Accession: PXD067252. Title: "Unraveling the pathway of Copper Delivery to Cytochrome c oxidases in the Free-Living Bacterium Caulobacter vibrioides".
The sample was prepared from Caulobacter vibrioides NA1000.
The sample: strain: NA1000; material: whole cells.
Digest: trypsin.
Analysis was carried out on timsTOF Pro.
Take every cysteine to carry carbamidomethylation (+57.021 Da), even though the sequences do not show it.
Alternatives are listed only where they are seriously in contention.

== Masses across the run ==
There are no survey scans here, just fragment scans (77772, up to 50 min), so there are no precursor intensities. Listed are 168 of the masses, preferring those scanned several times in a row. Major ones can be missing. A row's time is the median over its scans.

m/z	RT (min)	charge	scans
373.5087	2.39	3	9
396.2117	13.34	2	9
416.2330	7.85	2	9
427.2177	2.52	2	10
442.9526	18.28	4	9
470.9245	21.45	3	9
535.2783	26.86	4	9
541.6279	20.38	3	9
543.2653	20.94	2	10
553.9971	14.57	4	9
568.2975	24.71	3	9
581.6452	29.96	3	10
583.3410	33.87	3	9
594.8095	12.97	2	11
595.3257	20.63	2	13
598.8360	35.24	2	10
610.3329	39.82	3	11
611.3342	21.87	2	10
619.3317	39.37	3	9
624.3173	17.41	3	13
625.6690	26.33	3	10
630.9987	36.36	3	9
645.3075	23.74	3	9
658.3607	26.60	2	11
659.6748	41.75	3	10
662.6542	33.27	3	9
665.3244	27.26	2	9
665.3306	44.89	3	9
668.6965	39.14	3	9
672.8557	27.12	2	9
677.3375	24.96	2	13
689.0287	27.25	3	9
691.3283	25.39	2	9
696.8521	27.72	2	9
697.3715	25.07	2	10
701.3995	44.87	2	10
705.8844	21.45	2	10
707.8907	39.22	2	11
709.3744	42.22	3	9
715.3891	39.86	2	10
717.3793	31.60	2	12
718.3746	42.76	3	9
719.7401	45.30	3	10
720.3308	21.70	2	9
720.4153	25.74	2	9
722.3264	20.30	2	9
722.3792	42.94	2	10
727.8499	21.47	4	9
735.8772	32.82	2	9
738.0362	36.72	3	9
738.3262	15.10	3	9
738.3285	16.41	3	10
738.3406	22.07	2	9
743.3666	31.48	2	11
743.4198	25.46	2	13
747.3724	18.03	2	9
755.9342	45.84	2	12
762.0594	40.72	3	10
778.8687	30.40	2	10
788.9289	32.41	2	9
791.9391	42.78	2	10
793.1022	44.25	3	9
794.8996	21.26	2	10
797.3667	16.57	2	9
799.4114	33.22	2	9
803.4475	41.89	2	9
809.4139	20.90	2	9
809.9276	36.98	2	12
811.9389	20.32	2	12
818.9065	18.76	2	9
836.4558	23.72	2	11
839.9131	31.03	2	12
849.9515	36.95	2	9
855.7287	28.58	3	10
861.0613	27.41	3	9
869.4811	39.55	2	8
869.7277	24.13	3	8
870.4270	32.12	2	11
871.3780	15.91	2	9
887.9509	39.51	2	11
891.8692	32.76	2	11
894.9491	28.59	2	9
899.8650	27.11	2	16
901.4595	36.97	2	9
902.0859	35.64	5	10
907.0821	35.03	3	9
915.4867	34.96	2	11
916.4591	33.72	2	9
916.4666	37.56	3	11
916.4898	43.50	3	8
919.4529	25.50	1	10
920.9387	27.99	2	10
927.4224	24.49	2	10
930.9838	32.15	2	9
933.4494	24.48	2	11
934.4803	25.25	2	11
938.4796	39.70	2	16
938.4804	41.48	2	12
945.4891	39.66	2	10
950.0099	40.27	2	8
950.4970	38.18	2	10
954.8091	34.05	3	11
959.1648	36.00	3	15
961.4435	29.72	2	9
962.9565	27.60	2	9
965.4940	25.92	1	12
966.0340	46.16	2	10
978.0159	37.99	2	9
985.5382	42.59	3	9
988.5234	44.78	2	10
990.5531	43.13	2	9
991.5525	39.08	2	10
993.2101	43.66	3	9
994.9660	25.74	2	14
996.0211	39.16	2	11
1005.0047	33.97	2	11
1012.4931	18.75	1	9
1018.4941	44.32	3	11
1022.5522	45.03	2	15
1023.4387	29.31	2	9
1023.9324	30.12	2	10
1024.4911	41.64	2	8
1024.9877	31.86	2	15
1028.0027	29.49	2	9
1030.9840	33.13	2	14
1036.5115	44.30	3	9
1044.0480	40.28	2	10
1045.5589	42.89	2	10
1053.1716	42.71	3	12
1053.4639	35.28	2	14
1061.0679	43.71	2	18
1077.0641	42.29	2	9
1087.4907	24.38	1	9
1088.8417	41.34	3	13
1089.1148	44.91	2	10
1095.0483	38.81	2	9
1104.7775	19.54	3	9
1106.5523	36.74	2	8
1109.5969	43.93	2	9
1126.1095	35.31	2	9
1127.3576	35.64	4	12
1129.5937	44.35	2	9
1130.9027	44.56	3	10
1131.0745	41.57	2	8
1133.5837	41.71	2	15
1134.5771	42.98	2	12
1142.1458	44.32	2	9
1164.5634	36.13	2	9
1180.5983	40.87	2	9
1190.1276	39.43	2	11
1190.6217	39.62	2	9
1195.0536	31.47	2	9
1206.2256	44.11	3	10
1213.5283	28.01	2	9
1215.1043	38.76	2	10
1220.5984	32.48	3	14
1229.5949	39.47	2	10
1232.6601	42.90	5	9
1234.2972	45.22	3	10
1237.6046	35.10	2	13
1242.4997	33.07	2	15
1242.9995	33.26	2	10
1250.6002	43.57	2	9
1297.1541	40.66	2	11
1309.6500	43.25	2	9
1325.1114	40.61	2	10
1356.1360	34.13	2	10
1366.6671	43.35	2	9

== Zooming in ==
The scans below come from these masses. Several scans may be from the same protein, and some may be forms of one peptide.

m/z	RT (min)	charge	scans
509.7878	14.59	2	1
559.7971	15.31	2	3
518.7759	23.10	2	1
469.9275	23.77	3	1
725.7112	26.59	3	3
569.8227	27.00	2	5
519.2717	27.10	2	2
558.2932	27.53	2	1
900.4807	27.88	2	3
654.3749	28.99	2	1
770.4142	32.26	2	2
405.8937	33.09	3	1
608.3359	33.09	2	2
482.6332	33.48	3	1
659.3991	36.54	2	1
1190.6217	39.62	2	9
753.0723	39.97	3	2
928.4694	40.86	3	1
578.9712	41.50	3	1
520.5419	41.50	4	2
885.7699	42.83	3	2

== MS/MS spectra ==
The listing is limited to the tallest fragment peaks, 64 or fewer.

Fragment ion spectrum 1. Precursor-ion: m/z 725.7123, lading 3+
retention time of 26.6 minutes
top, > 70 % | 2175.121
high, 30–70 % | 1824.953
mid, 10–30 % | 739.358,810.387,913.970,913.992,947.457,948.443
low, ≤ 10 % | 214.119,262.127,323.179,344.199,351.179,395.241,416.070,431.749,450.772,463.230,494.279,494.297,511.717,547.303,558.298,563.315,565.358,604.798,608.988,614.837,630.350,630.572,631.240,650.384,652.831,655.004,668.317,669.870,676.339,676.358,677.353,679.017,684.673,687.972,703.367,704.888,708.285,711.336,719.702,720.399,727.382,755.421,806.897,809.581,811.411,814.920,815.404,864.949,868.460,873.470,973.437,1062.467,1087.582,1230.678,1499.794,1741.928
First choice: AAAHPVEPVKIDHAAYACVR
P(correct): 99%
Ion assignments:
214.119	b3
351.179	b4
463.230	internal-HPVE
547.303	b6
614.837	b12++
668.317	y5
676.339	b7
719.702	p-H2O+++
739.358	y6
810.387	y7
814.920	y14++
947.457	y8
1062.467	y9
1499.794	y13
1741.928	b17
1824.953	y16
2175.121	p

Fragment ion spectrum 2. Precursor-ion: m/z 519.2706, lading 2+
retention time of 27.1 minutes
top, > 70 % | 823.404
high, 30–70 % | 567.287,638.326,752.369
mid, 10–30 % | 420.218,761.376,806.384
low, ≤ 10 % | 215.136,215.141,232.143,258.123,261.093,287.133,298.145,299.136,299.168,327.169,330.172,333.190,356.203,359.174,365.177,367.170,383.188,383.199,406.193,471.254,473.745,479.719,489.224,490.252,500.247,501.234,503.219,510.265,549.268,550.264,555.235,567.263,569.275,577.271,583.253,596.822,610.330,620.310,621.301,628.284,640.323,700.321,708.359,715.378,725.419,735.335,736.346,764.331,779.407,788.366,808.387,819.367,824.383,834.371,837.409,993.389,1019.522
First choice: TLANAFSTGR
P(correct): 99%
Ion assignments:
215.141	b2
232.143	y2
333.190	y3
383.188	b4-NH3
420.218	y4
471.254	b5
510.265	p-H2O++
549.268	y5-H2O
550.264	y5-NH3
567.287	y5
620.310	y6-H2O
621.301	y6-NH3
638.326	y6
735.335	y7-NH3
752.369	y7
806.384	y8-NH3
823.404	y8

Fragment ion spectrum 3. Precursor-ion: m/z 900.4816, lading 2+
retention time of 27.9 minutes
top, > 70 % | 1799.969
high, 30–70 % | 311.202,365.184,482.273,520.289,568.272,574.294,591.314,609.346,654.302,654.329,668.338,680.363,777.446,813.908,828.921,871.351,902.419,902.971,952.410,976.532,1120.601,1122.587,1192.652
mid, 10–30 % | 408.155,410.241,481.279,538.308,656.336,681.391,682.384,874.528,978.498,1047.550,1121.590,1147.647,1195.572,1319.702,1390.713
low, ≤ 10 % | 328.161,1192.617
First choice: AAGPLAGAAPAAARPPANQAG
P(correct): 90%
Ion assignments:
410.241	b5
481.279	b6
520.289	b7-H2O
538.308	b7
591.314	b8-H2O
609.346	b8
654.329	y7
680.363	b9
777.446	b10
1120.601	y12
1319.702	y15
1390.713	y16
1799.969	p

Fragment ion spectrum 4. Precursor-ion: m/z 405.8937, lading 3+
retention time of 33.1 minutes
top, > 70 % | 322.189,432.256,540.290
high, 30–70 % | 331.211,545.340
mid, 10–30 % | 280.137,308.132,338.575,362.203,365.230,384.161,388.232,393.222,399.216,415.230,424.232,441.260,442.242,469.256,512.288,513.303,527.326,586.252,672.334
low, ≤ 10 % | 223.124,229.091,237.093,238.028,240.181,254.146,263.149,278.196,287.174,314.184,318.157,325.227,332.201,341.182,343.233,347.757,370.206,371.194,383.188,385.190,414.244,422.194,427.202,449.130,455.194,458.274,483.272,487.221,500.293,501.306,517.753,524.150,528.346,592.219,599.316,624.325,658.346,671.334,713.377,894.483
First choice: IAHAFMLTGVR
P(correct): 99%
Ion assignments:
314.184	y3-NH3
322.189	b3
331.211	y3
365.230	a4
393.222	b4
414.244	y4-H2O
415.230	y4-NH3
432.256	y4
527.326	y5-H2O
540.290	b5
545.340	y5
671.334	b6
894.483	y8

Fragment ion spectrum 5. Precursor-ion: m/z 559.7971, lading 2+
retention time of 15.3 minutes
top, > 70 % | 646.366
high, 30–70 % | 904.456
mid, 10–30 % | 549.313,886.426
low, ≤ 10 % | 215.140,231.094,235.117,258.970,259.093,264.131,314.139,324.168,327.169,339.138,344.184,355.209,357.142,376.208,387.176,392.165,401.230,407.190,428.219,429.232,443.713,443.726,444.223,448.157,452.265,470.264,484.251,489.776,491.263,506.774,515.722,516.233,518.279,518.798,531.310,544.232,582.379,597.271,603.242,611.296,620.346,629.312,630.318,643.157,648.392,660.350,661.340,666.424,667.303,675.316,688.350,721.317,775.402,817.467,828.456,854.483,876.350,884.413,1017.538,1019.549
First choice: TLEEPPPHAK
P(correct): 99%
Ion assignments:
215.140	b2
259.093	internal-EE
344.184	b3
355.209	y3
443.726	y8-H2O++
444.223	y8-NH3++
452.265	y4
549.313	y5
646.366	y6
775.402	y7
886.426	y8-H2O
904.456	y8
1017.538	y9

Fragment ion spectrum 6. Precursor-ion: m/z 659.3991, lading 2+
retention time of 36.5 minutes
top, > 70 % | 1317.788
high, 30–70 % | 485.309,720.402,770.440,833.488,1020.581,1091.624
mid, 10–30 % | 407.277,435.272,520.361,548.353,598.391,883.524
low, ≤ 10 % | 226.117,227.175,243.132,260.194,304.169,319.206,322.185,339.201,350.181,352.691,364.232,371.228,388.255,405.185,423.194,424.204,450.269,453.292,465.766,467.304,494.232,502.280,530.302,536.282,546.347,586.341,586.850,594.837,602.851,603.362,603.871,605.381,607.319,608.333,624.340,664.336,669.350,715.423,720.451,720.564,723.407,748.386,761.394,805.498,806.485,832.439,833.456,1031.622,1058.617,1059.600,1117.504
First choice: LLAHIGDIPQLK
P(correct): 99%
Ion assignments:
226.117	internal-PQ
227.175	b2
260.194	y2
322.185	internal-LAH
339.201	internal-IPQ
371.228	y3-NH3
388.255	y3
407.277	a4
435.272	b4
465.766	b9++
485.309	y4
502.280	y9-NH3++
520.361	a5
548.353	b5
586.341	b11++
598.391	y5
602.851	y11++
605.381	b6
720.402	b7
770.440	y7
805.498	a8
833.488	b8
883.524	y8
1020.581	y9
1091.624	y10
1317.788	p

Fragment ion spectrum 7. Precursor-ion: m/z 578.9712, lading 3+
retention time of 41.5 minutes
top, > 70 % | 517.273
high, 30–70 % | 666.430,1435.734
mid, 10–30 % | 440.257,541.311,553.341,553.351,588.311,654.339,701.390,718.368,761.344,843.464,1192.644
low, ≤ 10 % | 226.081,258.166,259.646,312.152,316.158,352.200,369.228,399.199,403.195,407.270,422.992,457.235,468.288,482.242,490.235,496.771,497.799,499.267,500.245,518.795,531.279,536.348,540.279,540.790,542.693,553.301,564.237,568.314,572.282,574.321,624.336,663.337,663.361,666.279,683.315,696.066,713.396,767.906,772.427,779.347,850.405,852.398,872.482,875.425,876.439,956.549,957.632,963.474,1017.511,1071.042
First choice: GTYTENLIAAIAPSTGR
P(correct): 90%
Ion assignments:
316.158	y3-NH3
403.195	y4-NH3
500.245	y5-NH3
517.273	y5
588.311	y6
701.390	y7
761.344	b7-H2O
772.427	y8
779.347	b7
843.464	y9
956.549	y10
963.474	b9
Another precursor seems to contribute: RVDAVISHNSIDQVILIAPPR, 4+, precursor 579.08. Ions: y4 440.257, y5 553.341, y6 666.430, b11 1192.644

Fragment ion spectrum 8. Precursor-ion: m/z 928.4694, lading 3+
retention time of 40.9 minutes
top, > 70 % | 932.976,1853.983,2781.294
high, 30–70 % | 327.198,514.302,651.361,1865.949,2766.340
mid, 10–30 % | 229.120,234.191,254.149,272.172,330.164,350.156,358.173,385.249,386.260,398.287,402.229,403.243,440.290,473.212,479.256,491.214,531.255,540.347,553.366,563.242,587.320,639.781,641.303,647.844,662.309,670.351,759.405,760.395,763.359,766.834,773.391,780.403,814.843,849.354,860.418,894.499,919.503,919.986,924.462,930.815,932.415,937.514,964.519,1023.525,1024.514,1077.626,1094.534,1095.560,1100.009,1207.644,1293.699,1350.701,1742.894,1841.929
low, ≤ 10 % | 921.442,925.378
First choice: KTATGQWSTDSDVLESLALEHELPR
P(correct): 99%
Ion assignments:
272.172	y2
330.164	internal-LES
358.173	internal-ATGQ
385.249	y3
402.229	b4
473.212	internal-TGQW
514.302	y4
587.320	b6
639.781	b12++
651.361	y5
763.359	y6-NH3
773.391	b7
780.403	y6
860.418	b8
964.519	y8
1077.626	y9
1293.699	y11

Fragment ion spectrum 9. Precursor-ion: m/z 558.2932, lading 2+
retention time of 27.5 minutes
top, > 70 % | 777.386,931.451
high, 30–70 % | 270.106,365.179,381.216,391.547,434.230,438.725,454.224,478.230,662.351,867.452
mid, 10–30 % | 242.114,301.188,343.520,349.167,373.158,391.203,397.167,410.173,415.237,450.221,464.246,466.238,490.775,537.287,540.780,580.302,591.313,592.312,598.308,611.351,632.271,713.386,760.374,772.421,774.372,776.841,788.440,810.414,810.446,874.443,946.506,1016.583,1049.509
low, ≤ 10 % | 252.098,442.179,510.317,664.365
First choice: ALGPDALSM(ox)PK
P(correct): 99%
Ion assignments:
270.106	internal-GPD
391.203	y3
434.230	y9-CH4SO++
454.224	b5
466.238	y9++
478.230	y4
591.313	y5
662.351	y6
777.386	y7
867.452	y9-CH4SO
874.443	y8
931.451	y9

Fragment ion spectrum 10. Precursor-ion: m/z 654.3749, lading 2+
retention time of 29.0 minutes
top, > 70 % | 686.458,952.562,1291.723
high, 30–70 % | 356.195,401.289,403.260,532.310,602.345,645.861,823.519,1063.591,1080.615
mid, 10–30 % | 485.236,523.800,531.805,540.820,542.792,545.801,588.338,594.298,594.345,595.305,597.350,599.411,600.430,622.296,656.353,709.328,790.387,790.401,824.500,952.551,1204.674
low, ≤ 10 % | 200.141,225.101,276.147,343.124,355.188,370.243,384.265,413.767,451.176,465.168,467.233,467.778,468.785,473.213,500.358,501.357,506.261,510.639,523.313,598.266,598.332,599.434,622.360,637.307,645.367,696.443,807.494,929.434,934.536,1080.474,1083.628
First choice: unidentified

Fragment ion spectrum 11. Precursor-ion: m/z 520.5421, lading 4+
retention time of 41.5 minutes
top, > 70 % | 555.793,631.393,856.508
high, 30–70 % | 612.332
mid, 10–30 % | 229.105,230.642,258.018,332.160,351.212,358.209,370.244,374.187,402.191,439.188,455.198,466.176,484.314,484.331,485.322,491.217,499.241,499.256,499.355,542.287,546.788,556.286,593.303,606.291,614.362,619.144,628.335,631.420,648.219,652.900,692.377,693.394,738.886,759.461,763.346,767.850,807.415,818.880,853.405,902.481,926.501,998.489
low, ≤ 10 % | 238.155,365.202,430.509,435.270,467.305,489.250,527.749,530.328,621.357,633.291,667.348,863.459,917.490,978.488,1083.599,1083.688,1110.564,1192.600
First choice: AHRPPPPEDLIPQFPLVR
P(correct): 90%
Ion assignments:
365.202	b3
370.244	y3-NH3
467.305	y4-NH3
484.331	y4
499.241	b9++
542.287	b5-NH3
546.788	b10-H2O++
555.793	b10++
612.332	b11++
614.362	y5-NH3
631.393	y5
633.291	internal-PPPPED
759.461	y6
856.508	y7
1110.564	b10

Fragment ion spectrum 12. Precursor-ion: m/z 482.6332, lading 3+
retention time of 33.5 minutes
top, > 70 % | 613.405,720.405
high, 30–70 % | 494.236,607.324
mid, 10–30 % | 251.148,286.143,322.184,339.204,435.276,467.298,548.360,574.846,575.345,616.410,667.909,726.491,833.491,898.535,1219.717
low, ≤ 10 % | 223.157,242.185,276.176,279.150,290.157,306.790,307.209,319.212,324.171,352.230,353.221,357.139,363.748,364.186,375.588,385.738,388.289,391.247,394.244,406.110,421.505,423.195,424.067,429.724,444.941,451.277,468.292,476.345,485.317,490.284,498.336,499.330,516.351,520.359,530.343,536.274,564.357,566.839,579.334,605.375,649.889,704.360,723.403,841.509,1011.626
Compared with scan 6, the neutral mass is about 128.09 Da heavier. Recurring here: that scan's b4, b5, b6, b7 and b8. Shifted by that mass: that scan's y2 to 388.289 (y3 here), y3 to 516.351 (y4 here), y4 to 613.405 (y5 here), y5 to 726.491 (y6 here), y7 to 898.535 (y8 here).
First choice: LLAHIGDIPQLKK
P(correct): 99%
Ion assignments:
242.185	internal-LK
307.209	y5++
339.204	internal-IPQ
363.748	y6++
388.289	y3
435.276	b4
444.941	y12+++
467.298	internal-PQLK
499.330	y4-NH3
516.351	y4
520.359	a5
530.343	b5-H2O
548.360	b5
574.846	y10++
575.345	y10++ isotope
605.375	b6
613.405	y5
720.405	b7
726.491	y6
833.491	b8
841.509	y7
898.535	y8
1011.626	y9
1219.717	y11

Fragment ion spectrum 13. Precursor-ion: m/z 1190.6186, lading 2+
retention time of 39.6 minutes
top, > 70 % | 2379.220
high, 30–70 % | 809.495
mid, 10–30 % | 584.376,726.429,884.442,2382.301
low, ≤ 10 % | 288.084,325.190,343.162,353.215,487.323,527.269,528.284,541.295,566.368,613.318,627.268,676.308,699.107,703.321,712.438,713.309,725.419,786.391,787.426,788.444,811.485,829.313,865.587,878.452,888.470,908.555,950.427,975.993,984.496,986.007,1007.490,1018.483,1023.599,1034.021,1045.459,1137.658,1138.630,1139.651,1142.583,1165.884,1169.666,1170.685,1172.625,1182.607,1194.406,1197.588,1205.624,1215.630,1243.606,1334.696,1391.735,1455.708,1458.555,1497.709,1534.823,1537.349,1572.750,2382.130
First choice: VVDVQALCGDSVDNVPGAPGIGIK
P(correct): 90%
Ion assignments:
325.190	internal-VPGA
343.162	internal-DVQ
487.323	y5
541.295	b5
584.376	y6
712.438	y8
725.419	b7
809.495	y9
908.555	y10
975.993	y20-NH3++
984.496	y20++
1034.021	y21++
1243.606	b12

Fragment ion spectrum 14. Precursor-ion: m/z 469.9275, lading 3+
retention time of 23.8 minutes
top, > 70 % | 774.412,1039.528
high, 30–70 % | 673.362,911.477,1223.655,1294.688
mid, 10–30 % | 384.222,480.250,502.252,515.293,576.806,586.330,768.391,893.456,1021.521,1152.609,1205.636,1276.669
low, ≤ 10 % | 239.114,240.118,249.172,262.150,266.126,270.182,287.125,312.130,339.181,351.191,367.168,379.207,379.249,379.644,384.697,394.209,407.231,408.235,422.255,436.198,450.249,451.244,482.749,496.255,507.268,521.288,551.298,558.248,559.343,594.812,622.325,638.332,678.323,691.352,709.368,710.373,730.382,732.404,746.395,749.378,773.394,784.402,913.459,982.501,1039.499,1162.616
First choice: LAAIGAHTSAGT(-h2o)LSR
P(correct): 80%
Could also be: LAAIGAHTSAGTLS(-h2o)R (5%)
The fragments leave the site open.
Ion assignments, assuming the first:
239.114	internal-HT
262.150	y2
266.126	internal-GAH
379.207	internal-IGAH
482.749	y10-H2O++
515.293	y5
576.806	y12++
586.330	y6
673.362	y7
774.412	y8
893.456	y9-H2O
911.477	y9
982.501	y10
1021.521	y11-H2O
1039.528	y11
1152.609	y12
1205.636	y13-H2O
1223.655	y13
1276.669	y14-H2O
1294.688	y14

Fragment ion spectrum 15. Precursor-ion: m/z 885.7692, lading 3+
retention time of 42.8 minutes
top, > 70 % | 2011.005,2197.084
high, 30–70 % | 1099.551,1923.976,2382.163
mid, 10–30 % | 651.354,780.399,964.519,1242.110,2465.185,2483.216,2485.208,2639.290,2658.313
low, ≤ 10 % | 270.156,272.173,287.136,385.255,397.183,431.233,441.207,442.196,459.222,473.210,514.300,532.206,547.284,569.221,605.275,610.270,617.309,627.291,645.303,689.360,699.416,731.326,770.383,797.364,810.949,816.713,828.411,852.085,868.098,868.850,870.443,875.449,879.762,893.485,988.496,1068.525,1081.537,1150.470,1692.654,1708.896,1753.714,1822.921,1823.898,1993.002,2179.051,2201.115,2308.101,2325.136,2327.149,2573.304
Relative to scan 8, this peptide measures about 128.10 Da lighter. Shared peaks include scan 8's y2, y3, y4, y5, y6 and y8. Moved by the same mass: that scan's b6 to 459.222 (b5 here), b7 to 645.303 (b6 here).
First choice: TATGQWSTDSDVLESLALEHELPR
P(correct): 99%
Ion assignments:
272.173	y2
287.136	internal-TGQ
385.255	y3
441.207	b5-H2O
442.196	b5-NH3
459.222	b5
514.300	y4
617.309	a6
627.291	b6-H2O
645.303	b6
651.354	y5
780.399	y6
828.411	y22+++
852.085	y23+++
879.762	p-H2O+++
893.485	y7
964.519	y8
1150.470	b11
1242.110	y22++
1822.921	y16
1923.976	y17
1993.002	y18-H2O
2011.005	y18
2179.051	y19-H2O
2197.084	y19
2308.101	y20-NH3
2325.136	y20
2382.163	y21
2465.185	y22-H2O
2483.216	y22

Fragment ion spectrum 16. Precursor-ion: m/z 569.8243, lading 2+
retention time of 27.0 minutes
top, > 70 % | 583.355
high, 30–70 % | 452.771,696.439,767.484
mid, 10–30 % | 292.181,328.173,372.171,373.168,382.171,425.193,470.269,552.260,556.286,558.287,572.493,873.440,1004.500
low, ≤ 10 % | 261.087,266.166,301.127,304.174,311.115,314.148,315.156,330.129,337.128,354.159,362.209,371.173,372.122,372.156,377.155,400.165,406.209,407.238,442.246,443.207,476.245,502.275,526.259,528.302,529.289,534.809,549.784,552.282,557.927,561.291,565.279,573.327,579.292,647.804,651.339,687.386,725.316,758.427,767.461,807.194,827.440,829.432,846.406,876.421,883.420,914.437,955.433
First choice: AYHALPPLTR
P(correct): 90%
Ion assignments:
292.181	y5++
301.127	internal-YH
354.159	b3-H2O
372.171	b3
425.193	b4-H2O
443.207	b4
452.771	y8++
556.286	b5
583.355	y5
696.439	y6
767.484	y7

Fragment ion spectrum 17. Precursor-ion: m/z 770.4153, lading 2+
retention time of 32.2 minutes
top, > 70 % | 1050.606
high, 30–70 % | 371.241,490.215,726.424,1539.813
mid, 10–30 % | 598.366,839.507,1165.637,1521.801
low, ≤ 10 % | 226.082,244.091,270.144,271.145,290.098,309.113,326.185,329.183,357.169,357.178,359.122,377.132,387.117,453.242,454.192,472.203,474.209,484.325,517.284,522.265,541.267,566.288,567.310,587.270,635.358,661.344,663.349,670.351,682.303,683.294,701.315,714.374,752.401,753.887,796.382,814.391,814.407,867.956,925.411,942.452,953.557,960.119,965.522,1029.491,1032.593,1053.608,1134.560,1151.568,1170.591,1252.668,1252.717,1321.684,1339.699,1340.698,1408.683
First choice: LSSSDPNLQNIPVR
P(correct): 99%
Ion assignments:
270.144	b3-H2O
290.098	internal-SSD
357.178	b4-H2O
371.241	y3
377.132	internal-SSSD
472.203	b5-H2O
484.325	y4
490.215	b5
517.284	y9-NH3++
587.270	b6
598.366	y5
661.344	y12-H2O++
670.351	y12++
683.294	b7-H2O
701.315	b7
726.424	y6
796.382	b8-H2O
814.391	b8
839.507	y7
925.411	b9-NH3
942.452	b9
953.557	y8
1050.606	y9
1151.568	b11-H2O
1165.637	y10
1252.668	y11
1321.684	y12-H2O
1339.699	y12
1539.813	p

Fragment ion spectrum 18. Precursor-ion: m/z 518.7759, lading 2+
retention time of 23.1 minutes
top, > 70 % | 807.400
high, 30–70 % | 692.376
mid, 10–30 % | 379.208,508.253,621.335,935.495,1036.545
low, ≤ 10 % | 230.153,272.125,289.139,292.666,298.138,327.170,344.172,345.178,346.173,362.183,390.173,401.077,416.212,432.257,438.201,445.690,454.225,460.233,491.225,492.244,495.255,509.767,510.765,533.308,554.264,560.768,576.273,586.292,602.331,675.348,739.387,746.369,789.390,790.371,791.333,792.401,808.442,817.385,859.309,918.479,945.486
First choice: TKDALEGFR
P(correct): 99%
Ion assignments:
230.153	b2
327.170	b3-H2O
345.178	b3
362.183	y3-NH3
379.208	y3
416.212	b4
491.225	y4-NH3
508.253	y4
509.767	p-H2O++
621.335	y5
675.348	y6-NH3
692.376	y6
789.390	y7-H2O
790.371	y7-NH3
807.400	y7
918.479	y8-NH3
935.495	y8
1036.545	p

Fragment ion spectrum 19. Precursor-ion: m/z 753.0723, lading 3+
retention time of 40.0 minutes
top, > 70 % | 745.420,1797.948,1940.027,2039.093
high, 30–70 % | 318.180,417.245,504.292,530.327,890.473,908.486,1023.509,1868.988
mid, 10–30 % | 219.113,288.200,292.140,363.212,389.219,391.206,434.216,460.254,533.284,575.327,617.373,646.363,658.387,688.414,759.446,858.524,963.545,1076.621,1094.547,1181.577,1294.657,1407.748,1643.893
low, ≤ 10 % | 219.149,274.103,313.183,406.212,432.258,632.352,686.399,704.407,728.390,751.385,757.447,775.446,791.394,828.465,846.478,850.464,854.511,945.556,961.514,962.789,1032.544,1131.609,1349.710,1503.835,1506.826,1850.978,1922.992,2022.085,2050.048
First choice: AFVAAPGHVLISADYSQIELR
P(correct): 99%
Ion assignments:
219.113	b2
274.103	internal-SAD
288.200	y2
292.140	internal-PGH
318.180	b3
389.219	b4
391.206	internal-PGHV
417.245	y3
432.258	a5
460.254	b5
504.292	internal-PGHVL
530.327	y4
617.373	internal-PGHVLI
658.387	y5
728.390	y6-NH3
745.420	y6
751.385	b8
791.394	b16-H2O++
850.464	b9
890.473	y7-H2O
908.486	y7
961.514	y18-H2O++
963.545	b10
1023.509	y8
1076.621	b11
1094.547	y9
1181.577	y10
1294.657	y11
1349.710	b14
1407.748	y12
1506.826	y13
1643.893	y14
1797.948	y16
1850.978	y17-H2O
1868.988	y17
1922.992	y18-NH3
1940.027	y18
2022.085	y19-NH3
2039.093	y19

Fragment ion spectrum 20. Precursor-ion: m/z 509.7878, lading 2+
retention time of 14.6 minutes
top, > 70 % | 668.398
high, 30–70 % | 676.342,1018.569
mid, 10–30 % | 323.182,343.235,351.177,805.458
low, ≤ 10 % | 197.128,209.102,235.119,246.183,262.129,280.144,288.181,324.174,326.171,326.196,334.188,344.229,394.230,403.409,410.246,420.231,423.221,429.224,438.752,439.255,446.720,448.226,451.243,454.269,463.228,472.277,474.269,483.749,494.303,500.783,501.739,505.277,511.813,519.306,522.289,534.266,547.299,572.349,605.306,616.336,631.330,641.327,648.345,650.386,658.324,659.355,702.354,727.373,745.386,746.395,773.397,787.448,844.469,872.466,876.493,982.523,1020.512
Against scan 1, the neutral mass is about 1156.55 Da lighter. Recurring here: scan 1's b4, b6 and b7. Shifted by that mass: that scan's y13 to 343.235 (y3 here), y16 to 668.398 (y6 here).
First choice: AAAHPVEPVK
P(correct): 99%
Ion assignments:
197.128	internal-PV
209.102	internal-AH
235.119	internal-HP
246.183	y2
323.182	a4
326.171	internal-PVE
334.188	internal-HPV
343.235	y3
351.177	b4
394.230	y7-H2O++
423.221	internal-PVEP
438.752	y8++
448.226	b5
454.269	y4-H2O
463.228	internal-HPVE
472.277	y4
474.269	y9++
500.783	p-H2O++
519.306	a6
522.289	internal-PVEPV
547.299	b6
648.345	a7
650.386	y6-H2O
658.324	b7-H2O
668.398	y6
676.342	b7
773.397	b8
787.448	y7-H2O
805.458	y7
844.469	a9
872.466	b9
876.493	y8
1018.569	p

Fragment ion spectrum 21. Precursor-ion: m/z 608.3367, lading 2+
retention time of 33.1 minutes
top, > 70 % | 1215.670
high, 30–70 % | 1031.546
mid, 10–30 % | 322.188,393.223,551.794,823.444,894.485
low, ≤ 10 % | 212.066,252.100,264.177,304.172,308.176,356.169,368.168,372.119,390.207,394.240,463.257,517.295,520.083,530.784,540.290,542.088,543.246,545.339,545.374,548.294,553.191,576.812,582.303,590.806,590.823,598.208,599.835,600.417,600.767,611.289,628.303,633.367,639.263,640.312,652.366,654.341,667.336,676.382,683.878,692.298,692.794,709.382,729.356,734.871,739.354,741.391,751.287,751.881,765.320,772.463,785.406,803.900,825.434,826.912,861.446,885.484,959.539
Same neutral mass as scan 4, in a different charge state and at about the same time. Shared peaks include scan 4's b3, b4, b5, y5 and y8.
First choice: IAHAFMLTGVR
P(correct): 99%
Ion assignments:
304.172	b3-H2O
322.188	b3
356.169	internal-HAF
393.223	b4
540.290	b5
545.339	y5
551.794	y10++
676.382	y6
823.444	y7
894.485	y8
1031.546	y9
1215.670	p

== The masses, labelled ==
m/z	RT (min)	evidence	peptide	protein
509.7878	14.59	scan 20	AAAHPVEPVK	polA
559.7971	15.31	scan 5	TLEEPPPHAK	dnaX
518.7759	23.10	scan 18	TKDALEGFR	dnaX
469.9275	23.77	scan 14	LAAIGAHTSAGT(-h2o)LSR (site uncertain)	dnaX
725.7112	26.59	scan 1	AAAHPVEPVKIDHAAYACVR	polA
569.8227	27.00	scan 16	AYHALPPLTR	polA
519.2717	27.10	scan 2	TLANAFSTGR	dnaX
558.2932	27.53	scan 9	ALGPDALSM(ox)PK	dnaX
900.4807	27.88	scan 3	AAGPLAGAAPAAARPPANQAG	Magnesium transporter MgtE intracellular domain-containing protein (A0A0H3C9Y2)
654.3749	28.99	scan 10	no label	-
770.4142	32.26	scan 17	LSSSDPNLQNIPVR	polA
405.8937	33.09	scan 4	IAHAFMLTGVR	dnaX
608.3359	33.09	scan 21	IAHAFMLTGVR	dnaX
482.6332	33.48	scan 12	LLAHIGDIPQLKK	polA
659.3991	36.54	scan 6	LLAHIGDIPQLK	polA
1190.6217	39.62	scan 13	VVDVQALCGDSVDNVPGAPGIGIK	polA
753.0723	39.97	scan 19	AFVAAPGHVLISADYSQIELR	polA
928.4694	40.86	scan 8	KTATGQWSTDSDVLESLALEHELPR	polA
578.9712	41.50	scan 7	GTYTENLIAAIAPSTGR	polA
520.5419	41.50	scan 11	AHRPPPPEDLIPQFPLVR	polA
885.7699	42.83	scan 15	TATGQWSTDSDVLESLALEHELPR	polA

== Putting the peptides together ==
- Scans 1, 6, 7, 8, 11, 12, 13, 15, 16, 17, 19 and 20: 12 peptides of DNA polymerase I (polA, A0A0H3CCK5). These scans cover residues 36-45, 98-115, 195-218, 339-358, 632-656, 669-685, 700-713 and 723-756 of its 963 residues.
- Scans 2, 4, 5, 9, 14, 18 and 21: 6 peptides of DNA polymerase III subunit gamma/tau (dnaX, A0A0H3C6E2). These scans cover residues 80-100, 199-208, 320-328, 356-366 and 372-386 of its 608 residues.